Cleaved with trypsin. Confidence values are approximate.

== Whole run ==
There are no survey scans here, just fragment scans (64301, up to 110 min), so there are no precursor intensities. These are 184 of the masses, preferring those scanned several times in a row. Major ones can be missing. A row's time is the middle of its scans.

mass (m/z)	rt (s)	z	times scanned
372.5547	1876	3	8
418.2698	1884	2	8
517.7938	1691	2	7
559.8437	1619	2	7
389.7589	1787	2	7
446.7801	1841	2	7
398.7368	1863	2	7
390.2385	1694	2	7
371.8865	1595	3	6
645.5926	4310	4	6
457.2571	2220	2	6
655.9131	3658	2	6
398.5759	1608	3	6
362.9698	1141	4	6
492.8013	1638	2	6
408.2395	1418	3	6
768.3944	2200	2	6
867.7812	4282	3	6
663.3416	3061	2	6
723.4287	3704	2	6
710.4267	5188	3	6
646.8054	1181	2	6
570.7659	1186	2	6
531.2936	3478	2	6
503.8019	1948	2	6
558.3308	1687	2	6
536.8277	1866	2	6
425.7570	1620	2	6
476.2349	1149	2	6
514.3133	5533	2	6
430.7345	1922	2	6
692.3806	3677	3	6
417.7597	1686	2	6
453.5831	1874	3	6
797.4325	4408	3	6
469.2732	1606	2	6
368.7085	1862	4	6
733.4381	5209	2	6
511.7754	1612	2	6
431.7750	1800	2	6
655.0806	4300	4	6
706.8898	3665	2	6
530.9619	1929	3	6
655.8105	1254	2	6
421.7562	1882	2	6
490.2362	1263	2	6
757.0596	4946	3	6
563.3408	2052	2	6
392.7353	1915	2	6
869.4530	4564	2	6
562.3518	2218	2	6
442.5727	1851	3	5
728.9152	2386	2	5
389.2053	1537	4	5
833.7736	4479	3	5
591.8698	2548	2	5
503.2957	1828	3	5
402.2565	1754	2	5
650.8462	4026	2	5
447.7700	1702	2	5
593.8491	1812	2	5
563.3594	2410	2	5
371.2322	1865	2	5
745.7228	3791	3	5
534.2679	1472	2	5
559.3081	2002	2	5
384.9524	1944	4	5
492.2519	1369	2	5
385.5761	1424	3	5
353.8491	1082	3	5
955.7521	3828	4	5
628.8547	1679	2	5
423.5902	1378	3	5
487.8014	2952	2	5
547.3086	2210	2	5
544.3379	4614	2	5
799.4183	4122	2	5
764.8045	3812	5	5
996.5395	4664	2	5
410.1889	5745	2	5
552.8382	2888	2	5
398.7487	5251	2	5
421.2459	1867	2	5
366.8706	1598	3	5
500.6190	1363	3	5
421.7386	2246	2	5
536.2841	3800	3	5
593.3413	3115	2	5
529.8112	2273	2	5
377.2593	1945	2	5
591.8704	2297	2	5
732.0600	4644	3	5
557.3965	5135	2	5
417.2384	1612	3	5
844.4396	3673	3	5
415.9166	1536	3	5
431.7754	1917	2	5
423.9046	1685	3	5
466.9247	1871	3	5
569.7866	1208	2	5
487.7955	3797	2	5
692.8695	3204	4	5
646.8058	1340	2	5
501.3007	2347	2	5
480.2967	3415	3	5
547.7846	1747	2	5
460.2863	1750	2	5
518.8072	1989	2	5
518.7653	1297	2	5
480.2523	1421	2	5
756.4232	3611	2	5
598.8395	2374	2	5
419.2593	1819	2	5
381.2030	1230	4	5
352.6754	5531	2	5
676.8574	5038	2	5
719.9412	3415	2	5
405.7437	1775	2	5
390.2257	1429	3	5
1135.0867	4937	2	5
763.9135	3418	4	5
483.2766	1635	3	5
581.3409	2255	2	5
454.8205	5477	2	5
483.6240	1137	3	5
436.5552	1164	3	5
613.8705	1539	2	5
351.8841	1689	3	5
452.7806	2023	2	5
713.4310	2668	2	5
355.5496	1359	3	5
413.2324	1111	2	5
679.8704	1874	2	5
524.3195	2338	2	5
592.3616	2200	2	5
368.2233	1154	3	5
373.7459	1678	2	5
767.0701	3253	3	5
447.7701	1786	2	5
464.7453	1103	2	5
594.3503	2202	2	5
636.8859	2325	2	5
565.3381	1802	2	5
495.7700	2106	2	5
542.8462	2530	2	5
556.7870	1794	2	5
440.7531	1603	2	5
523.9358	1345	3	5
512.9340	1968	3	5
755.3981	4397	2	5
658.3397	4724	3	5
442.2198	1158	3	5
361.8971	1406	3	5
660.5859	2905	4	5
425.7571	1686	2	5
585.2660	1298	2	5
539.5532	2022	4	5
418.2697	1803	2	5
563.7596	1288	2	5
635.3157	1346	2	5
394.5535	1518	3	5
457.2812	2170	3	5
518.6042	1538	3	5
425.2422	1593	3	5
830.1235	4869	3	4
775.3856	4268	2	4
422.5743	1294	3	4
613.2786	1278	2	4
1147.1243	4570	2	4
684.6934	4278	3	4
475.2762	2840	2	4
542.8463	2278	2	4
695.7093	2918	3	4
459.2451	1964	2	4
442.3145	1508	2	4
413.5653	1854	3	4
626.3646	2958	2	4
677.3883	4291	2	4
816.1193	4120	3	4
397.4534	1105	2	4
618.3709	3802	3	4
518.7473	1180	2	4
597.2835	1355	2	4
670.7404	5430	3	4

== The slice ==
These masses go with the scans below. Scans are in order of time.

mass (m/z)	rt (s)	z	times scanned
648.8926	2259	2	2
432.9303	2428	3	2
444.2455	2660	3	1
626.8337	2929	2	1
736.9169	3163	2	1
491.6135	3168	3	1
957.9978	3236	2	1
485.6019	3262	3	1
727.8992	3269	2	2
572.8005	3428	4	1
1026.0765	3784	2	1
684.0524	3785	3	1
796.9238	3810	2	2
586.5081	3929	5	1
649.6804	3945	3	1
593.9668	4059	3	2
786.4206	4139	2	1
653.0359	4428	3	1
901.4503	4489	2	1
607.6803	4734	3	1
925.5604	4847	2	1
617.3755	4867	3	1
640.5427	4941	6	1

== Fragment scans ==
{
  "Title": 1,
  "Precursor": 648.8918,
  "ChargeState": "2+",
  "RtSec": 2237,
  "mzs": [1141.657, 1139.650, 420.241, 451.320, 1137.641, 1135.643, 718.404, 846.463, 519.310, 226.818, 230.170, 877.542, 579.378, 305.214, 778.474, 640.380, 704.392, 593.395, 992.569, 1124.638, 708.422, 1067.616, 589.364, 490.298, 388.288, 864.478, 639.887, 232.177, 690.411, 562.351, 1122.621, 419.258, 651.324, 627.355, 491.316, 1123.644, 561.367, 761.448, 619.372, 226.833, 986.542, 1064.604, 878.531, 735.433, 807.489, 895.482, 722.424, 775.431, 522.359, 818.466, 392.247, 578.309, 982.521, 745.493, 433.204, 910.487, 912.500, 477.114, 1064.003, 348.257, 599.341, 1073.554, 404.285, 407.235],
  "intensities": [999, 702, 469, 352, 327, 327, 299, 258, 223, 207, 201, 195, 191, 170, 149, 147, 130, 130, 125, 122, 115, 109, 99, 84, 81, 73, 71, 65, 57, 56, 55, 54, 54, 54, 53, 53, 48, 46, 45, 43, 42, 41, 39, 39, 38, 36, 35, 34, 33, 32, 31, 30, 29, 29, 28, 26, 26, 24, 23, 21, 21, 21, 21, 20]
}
Sequence: (+304.21)-NAVDAAK(+304.21) - 99%
Identified fragments: y1 (451.320); b6 (846.463); whole tag (305.214); precursor-17(2+) (640.380); b4 (704.392); y3 (593.395); y4 (708.422); b3 (589.364); b2 (490.298); precursor-18(2+) (639.887); y4-18 (690.411); b1 (419.258); a3 (561.367); y6 (878.531); y5 (807.489); b5 (775.431); y2 (522.359); a6 (818.466)

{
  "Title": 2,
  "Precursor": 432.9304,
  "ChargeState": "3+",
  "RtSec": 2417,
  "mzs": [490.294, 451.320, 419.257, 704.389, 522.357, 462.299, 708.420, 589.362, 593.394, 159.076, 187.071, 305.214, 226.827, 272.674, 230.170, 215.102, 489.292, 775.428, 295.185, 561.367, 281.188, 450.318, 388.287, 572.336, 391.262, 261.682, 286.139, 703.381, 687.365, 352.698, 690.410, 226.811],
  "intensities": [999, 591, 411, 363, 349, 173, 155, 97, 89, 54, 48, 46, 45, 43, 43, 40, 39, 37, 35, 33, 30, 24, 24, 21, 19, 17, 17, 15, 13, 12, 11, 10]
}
Same neutral mass as scan 1, in a different charge state, but 3 min later. Recurring here: scan 1's b2, b3, b4, b5, y1, y2, y3 and y4.
Sequence: (+304.21)-NAVDAAK(+304.21) - 99%
Identified fragments: b2 (490.294); y1 (451.320); b1 (419.257); b4 (704.389); y2 (522.357); a2 (462.299); y4 (708.420); b3 (589.362); y3 (593.394); internal DA-28 (159.076); internal DA (187.071); whole tag (305.214); internal VD (215.102); b5 (775.428); a3 (561.367); b3-17 (572.336); a1 (391.262); y2(2+) (261.682); internal AVD (286.139); b4-17 (687.365); y4-18 (690.410)

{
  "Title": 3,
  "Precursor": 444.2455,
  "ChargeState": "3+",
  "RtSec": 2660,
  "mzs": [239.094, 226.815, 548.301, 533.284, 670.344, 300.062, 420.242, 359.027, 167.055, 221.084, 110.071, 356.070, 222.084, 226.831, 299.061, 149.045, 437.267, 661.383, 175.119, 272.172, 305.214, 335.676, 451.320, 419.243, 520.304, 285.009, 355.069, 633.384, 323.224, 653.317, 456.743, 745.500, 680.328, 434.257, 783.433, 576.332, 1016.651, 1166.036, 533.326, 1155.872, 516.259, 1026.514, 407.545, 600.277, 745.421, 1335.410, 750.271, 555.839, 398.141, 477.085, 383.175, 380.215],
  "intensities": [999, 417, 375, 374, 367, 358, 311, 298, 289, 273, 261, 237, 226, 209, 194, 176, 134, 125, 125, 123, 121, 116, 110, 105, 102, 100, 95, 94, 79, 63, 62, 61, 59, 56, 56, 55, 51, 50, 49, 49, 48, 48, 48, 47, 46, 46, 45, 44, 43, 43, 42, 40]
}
Sequence: (+304.21)-DQIHNMIR - 99%
Identified fragments: b2 (548.301); y4 (533.284); y5 (670.344); b1 (420.242); immonium H (110.071); b3 (661.383); y1 (175.119); whole tag (305.214); y5(2+) (335.676); y3 (419.243); a2 (520.304); a3 (633.384); y5-17 (653.317); b5(2+) (456.743); y6 (783.433); y4-17 (516.259)

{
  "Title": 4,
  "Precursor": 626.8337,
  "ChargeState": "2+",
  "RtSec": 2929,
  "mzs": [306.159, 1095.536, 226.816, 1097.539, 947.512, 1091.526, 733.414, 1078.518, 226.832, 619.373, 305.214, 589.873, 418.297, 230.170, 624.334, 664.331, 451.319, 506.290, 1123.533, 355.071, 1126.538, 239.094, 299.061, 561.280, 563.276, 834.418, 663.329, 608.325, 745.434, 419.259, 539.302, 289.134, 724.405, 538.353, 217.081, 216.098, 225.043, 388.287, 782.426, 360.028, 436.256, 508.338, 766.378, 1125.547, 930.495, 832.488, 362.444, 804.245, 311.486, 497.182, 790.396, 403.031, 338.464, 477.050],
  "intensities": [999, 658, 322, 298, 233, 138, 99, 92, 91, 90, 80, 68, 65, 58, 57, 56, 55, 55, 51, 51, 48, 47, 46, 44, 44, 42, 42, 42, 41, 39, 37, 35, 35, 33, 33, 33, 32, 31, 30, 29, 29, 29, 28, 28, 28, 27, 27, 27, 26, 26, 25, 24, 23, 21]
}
Sequence: (+304.21)-NSLNVDMR - 98%
Identified fragments: y2 (306.159); b6 (947.512); b4 (733.414); b3 (619.373); whole tag (305.214); b2 (506.290); y7 (834.418); b1 (419.259); y2-17 (289.134); b6-17 (930.495); b5 (832.488)

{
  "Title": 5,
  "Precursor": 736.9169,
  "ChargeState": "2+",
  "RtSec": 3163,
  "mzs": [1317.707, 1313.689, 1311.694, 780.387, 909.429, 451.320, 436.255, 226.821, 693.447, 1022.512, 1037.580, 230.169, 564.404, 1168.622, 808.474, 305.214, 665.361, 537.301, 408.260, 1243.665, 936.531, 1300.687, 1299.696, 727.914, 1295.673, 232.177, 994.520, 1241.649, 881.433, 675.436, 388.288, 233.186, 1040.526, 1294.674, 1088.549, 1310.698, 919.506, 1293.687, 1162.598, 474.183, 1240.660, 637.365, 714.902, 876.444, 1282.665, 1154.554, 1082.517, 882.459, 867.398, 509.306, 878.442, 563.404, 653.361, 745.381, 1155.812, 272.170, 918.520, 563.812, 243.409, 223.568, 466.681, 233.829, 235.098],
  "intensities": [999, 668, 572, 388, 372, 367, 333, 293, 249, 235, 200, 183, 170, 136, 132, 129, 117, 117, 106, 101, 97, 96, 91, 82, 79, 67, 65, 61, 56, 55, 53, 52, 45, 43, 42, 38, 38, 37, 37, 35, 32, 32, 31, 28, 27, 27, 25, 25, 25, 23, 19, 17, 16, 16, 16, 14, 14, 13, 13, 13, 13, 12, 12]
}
Sequence: (+304.21)-MTQDELK(+304.21) - 99%
Identified fragments: b4 (780.387); b5 (909.429); y1 (451.320); b1 (436.255); y3 (693.447); b6 (1022.512); y6 (1037.580); y2 (564.404); y4 (808.474); whole tag (305.214); b3 (665.361); b2 (537.301); a1 (408.260); y5 (936.531); precursor-18(2+) (727.914); a6 (994.520); a5 (881.433); y3-18 (675.436); y5-17 (919.506); internal TQDE (474.183); a3 (637.365); a2 (509.306); y5-18 (918.520)

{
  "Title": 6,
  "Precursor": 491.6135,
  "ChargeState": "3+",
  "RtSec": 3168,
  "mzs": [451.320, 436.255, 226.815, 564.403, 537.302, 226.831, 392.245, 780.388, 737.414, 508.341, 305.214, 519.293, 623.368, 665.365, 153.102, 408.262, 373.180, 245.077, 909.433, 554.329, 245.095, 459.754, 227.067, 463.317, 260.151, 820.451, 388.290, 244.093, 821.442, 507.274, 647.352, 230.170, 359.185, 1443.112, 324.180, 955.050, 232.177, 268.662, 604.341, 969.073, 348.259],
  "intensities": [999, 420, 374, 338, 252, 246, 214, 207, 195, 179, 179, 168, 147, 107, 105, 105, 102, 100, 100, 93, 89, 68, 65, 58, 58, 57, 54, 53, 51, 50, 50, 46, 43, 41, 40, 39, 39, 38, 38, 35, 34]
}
The same neutral mass as scan 5, at another charge and at about the same time. Recurring here: that scan's b1, b2, b3, b4, b5, y1 and y2.
Sequence: (+304.21)-MTQDELK(+304.21) - 99%
Identified fragments: y1 (451.320); b1 (436.255); y2 (564.403); b2 (537.302); b4 (780.388); whole tag (305.214); y6(2+) (519.293); b3 (665.365); a1 (408.262); internal DE (245.077); b5 (909.433); internal DE-18 (227.067); internal QD (244.093); b3-18 (647.352)

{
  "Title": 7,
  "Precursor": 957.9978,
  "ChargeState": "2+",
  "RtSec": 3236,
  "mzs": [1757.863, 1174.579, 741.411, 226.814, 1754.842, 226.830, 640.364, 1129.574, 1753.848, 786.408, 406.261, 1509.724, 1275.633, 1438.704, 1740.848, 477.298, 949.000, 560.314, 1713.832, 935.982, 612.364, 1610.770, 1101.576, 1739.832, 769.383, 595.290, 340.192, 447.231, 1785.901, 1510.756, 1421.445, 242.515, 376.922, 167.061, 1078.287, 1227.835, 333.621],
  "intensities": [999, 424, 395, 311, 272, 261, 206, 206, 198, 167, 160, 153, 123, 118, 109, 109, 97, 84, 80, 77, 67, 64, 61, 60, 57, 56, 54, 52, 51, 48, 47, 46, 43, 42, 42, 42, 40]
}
Sequence: (+304.21)-TAYTPYQPEISQGR - 99%
Identified fragments: y10 (1174.579); b4 (741.411); b3 (640.364); b7 (1129.574); y7 (786.408); b1 (406.261); y13 (1509.724); y11 (1275.633); y12 (1438.704); b13 (1740.848); b2 (477.298); precursor-18(2+) (949.000); y5 (560.314); a3 (612.364); y7-17 (769.383); y4 (447.231)

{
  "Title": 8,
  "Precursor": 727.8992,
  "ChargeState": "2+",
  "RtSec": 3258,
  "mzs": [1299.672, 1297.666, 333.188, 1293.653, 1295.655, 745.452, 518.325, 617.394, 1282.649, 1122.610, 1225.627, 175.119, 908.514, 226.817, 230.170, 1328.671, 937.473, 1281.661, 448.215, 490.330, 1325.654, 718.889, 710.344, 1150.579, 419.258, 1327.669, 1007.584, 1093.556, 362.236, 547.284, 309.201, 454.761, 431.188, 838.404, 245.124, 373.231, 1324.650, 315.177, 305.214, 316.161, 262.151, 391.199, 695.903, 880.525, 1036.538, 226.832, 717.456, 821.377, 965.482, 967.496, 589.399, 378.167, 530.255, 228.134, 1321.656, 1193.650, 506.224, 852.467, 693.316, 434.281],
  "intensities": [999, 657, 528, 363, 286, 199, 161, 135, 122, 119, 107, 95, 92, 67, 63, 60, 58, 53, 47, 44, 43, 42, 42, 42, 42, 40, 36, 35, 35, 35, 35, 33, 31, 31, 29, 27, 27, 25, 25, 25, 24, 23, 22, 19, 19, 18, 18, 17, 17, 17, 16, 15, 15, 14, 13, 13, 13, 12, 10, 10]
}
Sequence: (+304.21)-GGVVQYVDASR - 99%
Identified fragments: y3 (333.188); b5 (745.452); b3 (518.325); b4 (617.394); b8 (1122.610); y1 (175.119); b6 (908.514); y8 (937.473); y4 (448.215); a3 (490.330); precursor-18(2+) (718.889); y6 (710.344); b2 (419.258); b7 (1007.584); y10 (1093.556); b1 (362.236); y5 (547.284); y4-17 (431.188); y7 (838.404); y2-17 (245.124); y3-18 (315.177); whole tag (305.214); y3-17 (316.161); y2 (262.151); internal VQY (391.199); a6 (880.525); y9 (1036.538); a5 (717.456); y7-17 (821.377); a4 (589.399); internal YVD (378.167); y5-17 (530.255); b9 (1193.650); internal QYVD (506.224); y6-17 (693.316)

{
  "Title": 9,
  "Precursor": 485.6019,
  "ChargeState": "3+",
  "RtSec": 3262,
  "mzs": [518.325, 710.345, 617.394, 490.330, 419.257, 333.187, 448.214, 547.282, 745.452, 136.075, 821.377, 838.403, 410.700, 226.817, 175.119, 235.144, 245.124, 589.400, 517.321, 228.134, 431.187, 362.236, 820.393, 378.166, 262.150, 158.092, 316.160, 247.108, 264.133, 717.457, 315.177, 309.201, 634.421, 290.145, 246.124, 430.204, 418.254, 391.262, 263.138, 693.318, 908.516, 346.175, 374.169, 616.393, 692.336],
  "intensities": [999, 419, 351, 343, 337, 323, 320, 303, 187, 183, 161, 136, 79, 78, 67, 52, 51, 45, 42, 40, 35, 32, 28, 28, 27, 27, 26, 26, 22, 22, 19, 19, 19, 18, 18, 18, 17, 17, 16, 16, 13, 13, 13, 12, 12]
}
Same neutral mass as scan 8, at another charge and at about the same time. The peaks in common include that scan's b6, y1, y2, y3, y4, y5, y6 and y7.
Sequence: (+304.21)-GGVVQYVDASR - 99%
Identified fragments: b3 (518.325); y6 (710.345); b4 (617.394); a3 (490.330); b2 (419.257); y3 (333.187); y4 (448.214); y5 (547.282); b5 (745.452); immonium Y (136.075); y7-17 (821.377); y7 (838.403); y7-18(2+) (410.700); y1 (175.119); internal YV-28 (235.144); y2-17 (245.124); a4 (589.400); internal VQ (228.134); y4-17 (431.187); b1 (362.236); y7-18 (820.393); internal YVD (378.166); y2 (262.150); y1-17 (158.092); y3-17 (316.160); a5 (717.457); y3-18 (315.177); y4-18 (430.204); a2 (391.262); internal YV (263.138); y6-17 (693.318); b6 (908.516); y6-18 (692.336)

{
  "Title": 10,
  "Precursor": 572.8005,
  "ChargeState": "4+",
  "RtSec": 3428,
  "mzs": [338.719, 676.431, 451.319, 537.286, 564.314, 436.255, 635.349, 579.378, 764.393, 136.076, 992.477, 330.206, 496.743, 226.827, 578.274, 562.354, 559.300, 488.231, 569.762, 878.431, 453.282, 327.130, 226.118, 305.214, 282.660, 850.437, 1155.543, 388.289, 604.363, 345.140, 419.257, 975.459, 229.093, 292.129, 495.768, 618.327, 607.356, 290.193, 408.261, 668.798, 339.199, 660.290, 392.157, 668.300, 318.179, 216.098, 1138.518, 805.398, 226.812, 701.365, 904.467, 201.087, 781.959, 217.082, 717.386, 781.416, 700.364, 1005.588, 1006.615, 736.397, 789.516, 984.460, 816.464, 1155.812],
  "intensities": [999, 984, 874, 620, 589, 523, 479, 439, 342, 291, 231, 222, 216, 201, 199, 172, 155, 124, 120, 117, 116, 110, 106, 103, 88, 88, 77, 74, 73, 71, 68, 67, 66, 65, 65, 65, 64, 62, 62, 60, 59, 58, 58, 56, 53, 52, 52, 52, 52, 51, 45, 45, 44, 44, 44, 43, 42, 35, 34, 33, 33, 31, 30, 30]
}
Sequence: (+304.21)-MQAENNYQSELPQK(+304.21) - 50% / (+304.21)-MQAENNYQSEIPQK(+304.21) - 50%
Identified fragments, assuming the first: y3(2+) (338.719); y3 (676.431); y1 (451.319); b2 (564.314); b1 (436.255); b3 (635.349); y2 (579.378); b4 (764.393); immonium Y (136.076); b6 (992.477); y3-17(2+) (330.206); y2-17 (562.354); b5 (878.431); internal QSE-18 (327.130); internal PQ (226.118); whole tag (305.214); a5 (850.437); b7 (1155.543); internal QSE (345.140); b6-17 (975.459); internal NN (229.093); internal YQ (292.129); b3-17 (618.327); a3 (607.356); y2(2+) (290.193); a1 (408.261); internal NNY (392.157); internal QS (216.098); b7-17 (1138.518); internal AE (201.087); internal SE (217.082); y6 (1005.588); a4 (736.397); y4 (789.516)

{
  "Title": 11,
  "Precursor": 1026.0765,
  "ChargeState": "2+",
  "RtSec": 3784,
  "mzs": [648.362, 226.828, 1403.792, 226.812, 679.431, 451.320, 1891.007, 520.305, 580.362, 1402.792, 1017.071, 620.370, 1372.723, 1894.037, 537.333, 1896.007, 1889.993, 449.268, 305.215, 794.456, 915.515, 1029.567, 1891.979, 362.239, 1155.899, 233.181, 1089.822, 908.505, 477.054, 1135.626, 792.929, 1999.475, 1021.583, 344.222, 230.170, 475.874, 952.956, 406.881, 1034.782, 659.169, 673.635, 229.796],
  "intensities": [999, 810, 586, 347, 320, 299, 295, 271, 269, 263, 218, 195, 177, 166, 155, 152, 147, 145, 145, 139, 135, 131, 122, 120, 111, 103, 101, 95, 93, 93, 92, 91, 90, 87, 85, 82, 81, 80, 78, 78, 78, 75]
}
Sequence: (+304.21)-GSAQPGLNLNDVEK(+304.21) isolated at M+1 - 99%
Identified fragments: b4 (648.362); y10 isotope (1403.792); y3 (679.431); y1 (451.320); b3 (520.305); y2 (580.362); y10 (1402.792); precursor-17(2+) (1017.071); a4 (620.370); b2 (449.268); whole tag (305.215); y4 (794.456); b7 (915.515); b8 (1029.567); b1 (362.239); y5 (908.505); y7 (1135.626); y12-17(2+) (792.929); y6 (1021.583)

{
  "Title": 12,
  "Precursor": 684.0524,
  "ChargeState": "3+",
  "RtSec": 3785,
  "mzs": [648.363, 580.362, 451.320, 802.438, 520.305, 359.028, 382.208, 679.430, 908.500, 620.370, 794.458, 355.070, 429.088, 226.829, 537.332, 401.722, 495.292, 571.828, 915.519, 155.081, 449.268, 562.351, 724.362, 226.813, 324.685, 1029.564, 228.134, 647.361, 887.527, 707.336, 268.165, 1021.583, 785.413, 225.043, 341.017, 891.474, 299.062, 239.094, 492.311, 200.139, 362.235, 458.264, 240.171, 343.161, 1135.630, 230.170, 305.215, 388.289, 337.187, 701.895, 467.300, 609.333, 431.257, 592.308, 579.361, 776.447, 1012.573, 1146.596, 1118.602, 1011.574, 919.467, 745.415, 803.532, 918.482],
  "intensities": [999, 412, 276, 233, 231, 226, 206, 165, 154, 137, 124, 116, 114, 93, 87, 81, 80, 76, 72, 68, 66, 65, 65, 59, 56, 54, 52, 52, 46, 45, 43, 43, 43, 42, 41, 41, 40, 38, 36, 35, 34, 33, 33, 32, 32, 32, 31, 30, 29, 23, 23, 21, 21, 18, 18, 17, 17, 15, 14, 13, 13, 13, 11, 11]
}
Sequence: (+304.21)-GSAQPGLNLNDVEK(+304.21) - 99%
Identified fragments: b4 (648.363); y2 (580.362); y1 (451.320); b6 (802.438); b3 (520.305); internal PGLN (382.208); y3 (679.430); y5 (908.500); a4 (620.370); y4 (794.458); internal PGLNL (495.292); b7 (915.519); internal PG (155.081); b2 (449.268); y2-18 (562.351); b8 (1029.564); internal LN (228.134); a7 (887.527); internal PGL (268.165); y6 (1021.583); b6-17 (785.413); y5-17 (891.474); a3 (492.311); internal LN-28 (200.139); b1 (362.235); internal LND (343.161); y7 (1135.630); whole tag (305.215); y10(2+) (701.895); internal PGLNLN (609.333); b2-18 (431.257); y4-18 (776.447); y7-17 (1118.602); b5 (745.415)

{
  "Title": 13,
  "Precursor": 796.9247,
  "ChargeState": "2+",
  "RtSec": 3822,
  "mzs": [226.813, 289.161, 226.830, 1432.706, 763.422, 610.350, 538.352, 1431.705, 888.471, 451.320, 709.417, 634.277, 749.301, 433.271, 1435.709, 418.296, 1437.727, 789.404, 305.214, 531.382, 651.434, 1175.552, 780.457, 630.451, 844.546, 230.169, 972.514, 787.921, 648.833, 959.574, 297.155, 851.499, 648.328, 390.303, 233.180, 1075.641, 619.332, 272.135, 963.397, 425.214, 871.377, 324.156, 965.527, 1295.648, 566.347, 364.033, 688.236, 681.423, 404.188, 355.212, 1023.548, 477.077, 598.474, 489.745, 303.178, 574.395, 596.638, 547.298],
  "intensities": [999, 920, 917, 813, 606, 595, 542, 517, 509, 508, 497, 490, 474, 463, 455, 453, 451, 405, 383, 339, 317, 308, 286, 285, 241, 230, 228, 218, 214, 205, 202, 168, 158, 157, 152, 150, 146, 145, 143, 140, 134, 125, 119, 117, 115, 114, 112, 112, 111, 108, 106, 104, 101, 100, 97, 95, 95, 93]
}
Sequence: (+304.21)-ILVVDDTEDNR - 99%
Identified fragments: y2 (289.161); y5 (634.277); y6 (749.301); b1 (418.296); whole tag (305.214); b2 (531.382); y10 (1175.552); b3 (630.451); b5 (844.546); precursor-18(2+) (787.921); b6 (959.574); a1 (390.303); y2-17 (272.135); y8 (963.397); y3 (404.188)

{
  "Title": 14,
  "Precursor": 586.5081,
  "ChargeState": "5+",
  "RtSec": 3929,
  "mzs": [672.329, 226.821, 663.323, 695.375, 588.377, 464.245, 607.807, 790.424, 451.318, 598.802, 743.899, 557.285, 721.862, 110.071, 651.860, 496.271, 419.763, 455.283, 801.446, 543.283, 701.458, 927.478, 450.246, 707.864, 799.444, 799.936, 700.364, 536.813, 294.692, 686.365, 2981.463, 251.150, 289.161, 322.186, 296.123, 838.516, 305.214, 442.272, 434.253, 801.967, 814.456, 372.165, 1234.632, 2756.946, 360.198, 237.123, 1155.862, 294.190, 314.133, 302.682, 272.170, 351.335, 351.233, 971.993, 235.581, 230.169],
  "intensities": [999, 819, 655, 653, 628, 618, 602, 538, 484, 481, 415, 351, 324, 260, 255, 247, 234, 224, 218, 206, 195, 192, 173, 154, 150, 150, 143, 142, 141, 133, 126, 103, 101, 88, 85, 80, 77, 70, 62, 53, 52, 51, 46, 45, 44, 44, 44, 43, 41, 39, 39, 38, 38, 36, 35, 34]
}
Sequence: (+304.21)-EEINHWTEVPSETYAHLHK(+304.21) - 99%
Identified fragments: b8(2+) (672.329); b8-18(2+) (663.323); y9(2+) (695.375); y2 (588.377); b5(2+) (464.245); b7(2+) (607.807); b4 (790.424); y1 (451.318); b7-18(2+) (598.802); y10(2+) (743.899); b6(2+) (557.285); b9(2+) (721.862); immonium H (110.071); y8(2+) (651.860); y10(3+) (496.271); y4(2+) (419.763); y5(2+) (455.283); y3 (701.458); b5 (927.478); y6(2+) (536.813); y2(2+) (294.692); y9-18(2+) (686.365); internal HL (251.150); internal AHL (322.186); internal PSE-18 (296.123); y4 (838.516); whole tag (305.214); b1 (434.253); internal YAH (372.165); internal PSE (314.133); y3(2+) (351.233)

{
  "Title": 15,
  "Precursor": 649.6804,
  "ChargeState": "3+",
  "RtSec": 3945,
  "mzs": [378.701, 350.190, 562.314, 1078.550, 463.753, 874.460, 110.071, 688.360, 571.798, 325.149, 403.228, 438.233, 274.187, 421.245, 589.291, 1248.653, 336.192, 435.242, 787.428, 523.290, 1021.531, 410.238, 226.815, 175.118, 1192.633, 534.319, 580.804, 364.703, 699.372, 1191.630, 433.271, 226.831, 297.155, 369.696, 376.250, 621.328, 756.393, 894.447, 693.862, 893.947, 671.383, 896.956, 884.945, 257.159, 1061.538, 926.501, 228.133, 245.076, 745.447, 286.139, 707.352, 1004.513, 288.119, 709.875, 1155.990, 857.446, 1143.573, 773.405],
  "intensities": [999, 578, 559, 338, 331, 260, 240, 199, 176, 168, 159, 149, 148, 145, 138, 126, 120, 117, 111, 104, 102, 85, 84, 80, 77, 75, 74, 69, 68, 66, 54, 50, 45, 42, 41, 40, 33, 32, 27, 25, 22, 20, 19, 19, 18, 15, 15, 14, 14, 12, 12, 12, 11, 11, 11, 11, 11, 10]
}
Sequence: (+304.21)-AGEHGLGFSVVADEVR - 99%
Identified fragments: b5(2+) (378.701); b4(2+) (350.190); b3 (562.314); y10 (1078.550); b7(2+) (463.753); y8 (874.460); immonium H (110.071); y6 (688.360); b9-18(2+) (571.798); y3 (403.228); y2 (274.187); y5 (589.291); y12 (1248.653); b6(2+) (435.242); y7 (787.428); y9 (1021.531); y1 (175.118); y11 isotope (1192.633); a3 (534.319); b9(2+) (580.804); b4 (699.372); y11 (1191.630); b2 (433.271); b5-18(2+) (369.696); b1 (376.250); b10-18(2+) (621.328); b5 (756.393); y2-17 (257.159); b7 (926.501); internal GLG (228.133); internal DE (245.076); internal VAD (286.139)

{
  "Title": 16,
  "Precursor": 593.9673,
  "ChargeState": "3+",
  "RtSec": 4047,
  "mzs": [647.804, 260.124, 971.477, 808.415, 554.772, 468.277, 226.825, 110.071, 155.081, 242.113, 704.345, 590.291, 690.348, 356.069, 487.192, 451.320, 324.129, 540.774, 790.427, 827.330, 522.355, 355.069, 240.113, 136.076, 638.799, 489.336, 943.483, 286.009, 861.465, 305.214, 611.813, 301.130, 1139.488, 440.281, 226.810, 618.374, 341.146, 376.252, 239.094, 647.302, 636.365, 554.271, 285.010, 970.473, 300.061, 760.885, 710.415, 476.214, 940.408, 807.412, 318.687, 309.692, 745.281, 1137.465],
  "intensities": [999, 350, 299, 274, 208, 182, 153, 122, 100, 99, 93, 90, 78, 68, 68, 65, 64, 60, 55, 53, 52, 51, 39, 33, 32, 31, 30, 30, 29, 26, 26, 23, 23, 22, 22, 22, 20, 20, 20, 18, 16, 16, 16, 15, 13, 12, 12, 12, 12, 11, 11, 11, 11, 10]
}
Sequence: (+304.21)-YPAGDYHADLLPGS - 99%
Identified fragments: b9(2+) (647.804); y3 (260.124); b6 (971.477); b5 (808.415); b7(2+) (554.772); b1 (468.277); immonium H (110.071); internal PG (155.081); y3-18 (242.113); b10(2+) (704.345); b8(2+) (590.291); internal DYHA (487.192); internal HAD (324.129); immonium Y (136.076); b9-18(2+) (638.799); a6 (943.483); whole tag (305.214); internal YH (301.130); a1 (440.281); internal PAGD (341.146); b3 (636.365); b11(2+) (760.885)

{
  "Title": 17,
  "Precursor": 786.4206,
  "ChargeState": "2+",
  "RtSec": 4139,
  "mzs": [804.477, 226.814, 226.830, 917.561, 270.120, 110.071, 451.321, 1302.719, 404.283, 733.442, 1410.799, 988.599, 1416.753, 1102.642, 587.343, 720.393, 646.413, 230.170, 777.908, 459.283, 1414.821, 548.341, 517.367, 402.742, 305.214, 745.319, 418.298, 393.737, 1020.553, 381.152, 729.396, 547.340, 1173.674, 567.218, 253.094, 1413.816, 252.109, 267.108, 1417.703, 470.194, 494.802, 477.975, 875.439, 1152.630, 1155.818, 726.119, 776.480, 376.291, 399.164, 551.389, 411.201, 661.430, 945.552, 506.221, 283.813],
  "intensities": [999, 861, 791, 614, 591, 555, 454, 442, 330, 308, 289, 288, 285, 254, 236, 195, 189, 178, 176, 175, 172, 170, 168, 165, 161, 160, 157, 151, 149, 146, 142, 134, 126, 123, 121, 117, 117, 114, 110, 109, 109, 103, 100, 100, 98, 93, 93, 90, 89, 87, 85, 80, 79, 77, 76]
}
Sequence: (+304.21)-VLESAIANAEHN - 99%
Identified fragments: b5 (804.477); b6 (917.561); y2 (270.120); immonium H (110.071); b10 (1302.719); b1 (404.283); b4 (733.442); b7 (988.599); b8 (1102.642); b11(2+) (720.393); b3 (646.413); precursor-17(2+) (777.908); b2 (517.367); whole tag (305.214); y3-18 (381.152); b9 (1173.674); y5-17 (567.218); y2-17 (253.094); y2-18 (252.109); internal EH (267.108); y4 (470.194); a5 (776.480); a1 (376.291); y3 (399.164); y8-18(2+) (411.201)

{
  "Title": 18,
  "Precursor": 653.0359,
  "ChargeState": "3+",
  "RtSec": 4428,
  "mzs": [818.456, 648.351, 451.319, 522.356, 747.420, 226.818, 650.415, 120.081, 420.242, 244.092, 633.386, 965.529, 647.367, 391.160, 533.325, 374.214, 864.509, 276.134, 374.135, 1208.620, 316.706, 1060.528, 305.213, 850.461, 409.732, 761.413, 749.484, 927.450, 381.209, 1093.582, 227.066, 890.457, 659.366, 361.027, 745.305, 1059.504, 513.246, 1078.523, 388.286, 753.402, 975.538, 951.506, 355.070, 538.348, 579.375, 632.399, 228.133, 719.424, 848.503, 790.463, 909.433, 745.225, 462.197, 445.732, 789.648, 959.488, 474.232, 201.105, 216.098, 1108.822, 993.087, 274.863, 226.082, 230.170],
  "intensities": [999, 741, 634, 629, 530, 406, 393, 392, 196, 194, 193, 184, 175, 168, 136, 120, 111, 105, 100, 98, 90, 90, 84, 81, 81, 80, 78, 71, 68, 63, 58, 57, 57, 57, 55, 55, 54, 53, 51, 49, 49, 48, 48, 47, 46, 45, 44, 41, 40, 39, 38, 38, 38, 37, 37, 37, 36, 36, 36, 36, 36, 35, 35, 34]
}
Sequence: (+304.21)-DIDVAFQDVQAK(+304.21) - 99%
Identified fragments: b5 (818.456); b3 (648.351); y1 (451.319); y2 (522.356); b4 (747.420); y3 (650.415); immonium F (120.081); b1 (420.242); internal QD (244.092); y3-17 (633.386); b6 (965.529); internal FQD (391.160); b2 (533.325); y5 (864.509); internal FQ (276.134); b8 (1208.620); whole tag (305.213); y4 (749.484); b7 (1093.582); y6-17 (975.538); internal VQ (228.133); a4 (719.424); a5 (790.463); internal AFQD (462.197); internal QD-28 (216.098)

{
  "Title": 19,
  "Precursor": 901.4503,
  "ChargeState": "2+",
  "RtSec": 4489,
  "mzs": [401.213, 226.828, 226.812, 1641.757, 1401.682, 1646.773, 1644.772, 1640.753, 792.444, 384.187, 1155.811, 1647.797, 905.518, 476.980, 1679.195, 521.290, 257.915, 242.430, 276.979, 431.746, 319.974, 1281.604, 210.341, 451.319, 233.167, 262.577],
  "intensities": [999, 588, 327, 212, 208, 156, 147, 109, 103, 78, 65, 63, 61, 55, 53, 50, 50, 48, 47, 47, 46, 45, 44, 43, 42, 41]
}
Sequence: (+304.21)-SQ(+0.98)ASLLSMYDPER - 65%
Identified fragments: y3 (401.213); b10 (1401.682); b5 (792.444); y3-17 (384.187); b6 (905.518); b2 (521.290); y11 (1281.604)

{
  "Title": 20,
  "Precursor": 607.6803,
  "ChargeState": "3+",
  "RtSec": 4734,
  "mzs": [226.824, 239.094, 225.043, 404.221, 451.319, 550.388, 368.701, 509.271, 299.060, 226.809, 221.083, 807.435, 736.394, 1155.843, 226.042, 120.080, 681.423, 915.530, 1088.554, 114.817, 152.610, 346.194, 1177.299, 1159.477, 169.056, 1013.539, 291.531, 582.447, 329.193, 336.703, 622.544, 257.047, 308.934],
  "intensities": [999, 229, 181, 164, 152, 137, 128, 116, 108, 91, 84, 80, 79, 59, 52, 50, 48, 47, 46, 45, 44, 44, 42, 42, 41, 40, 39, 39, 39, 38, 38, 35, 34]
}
Sequence: (+304.21)-GM(+15.99)INAVSFMVK(+304.21) - 99%
Identified fragments: y1 (451.319); y2 (550.388); b2 (509.271); b5 (807.435); b4 (736.394); immonium F (120.080); y3 (681.423); y5 (915.530)

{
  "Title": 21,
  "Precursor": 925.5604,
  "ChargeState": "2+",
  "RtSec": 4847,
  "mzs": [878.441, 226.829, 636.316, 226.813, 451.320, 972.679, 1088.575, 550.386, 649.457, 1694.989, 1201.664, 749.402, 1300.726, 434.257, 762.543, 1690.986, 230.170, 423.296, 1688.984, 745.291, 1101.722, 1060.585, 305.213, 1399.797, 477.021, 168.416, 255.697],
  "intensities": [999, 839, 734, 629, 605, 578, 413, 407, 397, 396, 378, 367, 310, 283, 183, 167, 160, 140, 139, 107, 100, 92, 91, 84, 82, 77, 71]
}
Sequence: (+304.21)-ESDIEPLIVVK(+304.21) - 99%
Identified fragments: b5 (878.441); b3 (636.316); y1 (451.320); y6 (972.679); b7 (1088.575); y2 (550.386); y3 (649.457); b8 (1201.664); b4 (749.402); b9 (1300.726); b1 (434.257); y4 (762.543); internal PLIV (423.296); y7 (1101.722); a7 (1060.585); whole tag (305.213); b10 (1399.797)

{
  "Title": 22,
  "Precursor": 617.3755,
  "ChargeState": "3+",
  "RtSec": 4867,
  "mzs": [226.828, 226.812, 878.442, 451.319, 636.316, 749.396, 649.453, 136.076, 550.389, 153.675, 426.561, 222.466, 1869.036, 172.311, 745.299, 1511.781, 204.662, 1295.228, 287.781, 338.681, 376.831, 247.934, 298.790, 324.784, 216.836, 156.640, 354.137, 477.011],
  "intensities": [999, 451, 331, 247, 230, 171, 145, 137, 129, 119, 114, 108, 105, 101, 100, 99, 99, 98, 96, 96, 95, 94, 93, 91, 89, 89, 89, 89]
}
Same neutral mass as scan 21, at another charge and at about the same time. The peaks in common include that scan's b3, b4, b5, y1, y2 and y3.
Sequence: (+304.21)-ESDIEPLIVVK(+304.21) - 99%
Identified fragments: b5 (878.442); y1 (451.319); b3 (636.316); b4 (749.396); y3 (649.453); y2 (550.389)

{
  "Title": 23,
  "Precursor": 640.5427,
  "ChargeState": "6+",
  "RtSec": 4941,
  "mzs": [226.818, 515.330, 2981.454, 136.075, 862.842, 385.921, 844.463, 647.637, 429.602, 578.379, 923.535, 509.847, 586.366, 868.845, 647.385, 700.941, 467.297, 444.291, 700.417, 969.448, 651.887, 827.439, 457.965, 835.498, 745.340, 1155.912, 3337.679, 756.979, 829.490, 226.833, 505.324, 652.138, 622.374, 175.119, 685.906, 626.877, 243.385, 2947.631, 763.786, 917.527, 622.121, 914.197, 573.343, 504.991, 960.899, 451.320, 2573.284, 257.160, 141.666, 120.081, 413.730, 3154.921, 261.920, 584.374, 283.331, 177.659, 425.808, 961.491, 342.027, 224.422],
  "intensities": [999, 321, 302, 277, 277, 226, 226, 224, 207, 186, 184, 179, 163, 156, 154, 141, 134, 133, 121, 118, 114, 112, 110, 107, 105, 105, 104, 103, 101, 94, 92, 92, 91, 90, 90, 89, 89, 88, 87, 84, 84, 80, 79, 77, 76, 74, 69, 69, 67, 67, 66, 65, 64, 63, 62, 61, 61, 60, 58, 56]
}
Sequence: no reliable match

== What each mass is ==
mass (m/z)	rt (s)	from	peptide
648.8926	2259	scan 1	(+304.21)-NAVDAAK(+304.21)
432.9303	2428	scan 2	(+304.21)-NAVDAAK(+304.21)
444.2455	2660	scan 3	(+304.21)-DQIHNMIR
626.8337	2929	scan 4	(+304.21)-NSLNVDMR
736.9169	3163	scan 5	(+304.21)-MTQDELK(+304.21)
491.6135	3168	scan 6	(+304.21)-MTQDELK(+304.21)
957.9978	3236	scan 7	(+304.21)-TAYTPYQPEISQGR
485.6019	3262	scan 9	(+304.21)-GGVVQYVDASR
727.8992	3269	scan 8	(+304.21)-GGVVQYVDASR
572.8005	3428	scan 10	(+304.21)-MQAENNYQSELPQK(+304.21) (I or L uncertain)
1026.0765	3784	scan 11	(+304.21)-GSAQPGLNLNDVEK(+304.21) isolated at M+1
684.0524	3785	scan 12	(+304.21)-GSAQPGLNLNDVEK(+304.21)
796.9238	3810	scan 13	(+304.21)-ILVVDDTEDNR
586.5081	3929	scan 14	(+304.21)-EEINHWTEVPSETYAHLHK(+304.21)
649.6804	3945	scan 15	(+304.21)-AGEHGLGFSVVADEVR
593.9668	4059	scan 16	(+304.21)-YPAGDYHADLLPGS
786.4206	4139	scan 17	(+304.21)-VLESAIANAEHN
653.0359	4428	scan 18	(+304.21)-DIDVAFQDVQAK(+304.21)
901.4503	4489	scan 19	(+304.21)-SQ(+0.98)ASLLSMYDPER (uncertain)
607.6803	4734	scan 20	(+304.21)-GM(+15.99)INAVSFMVK(+304.21)
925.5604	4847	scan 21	(+304.21)-ESDIEPLIVVK(+304.21)
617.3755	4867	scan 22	(+304.21)-ESDIEPLIVVK(+304.21)
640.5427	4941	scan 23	unknown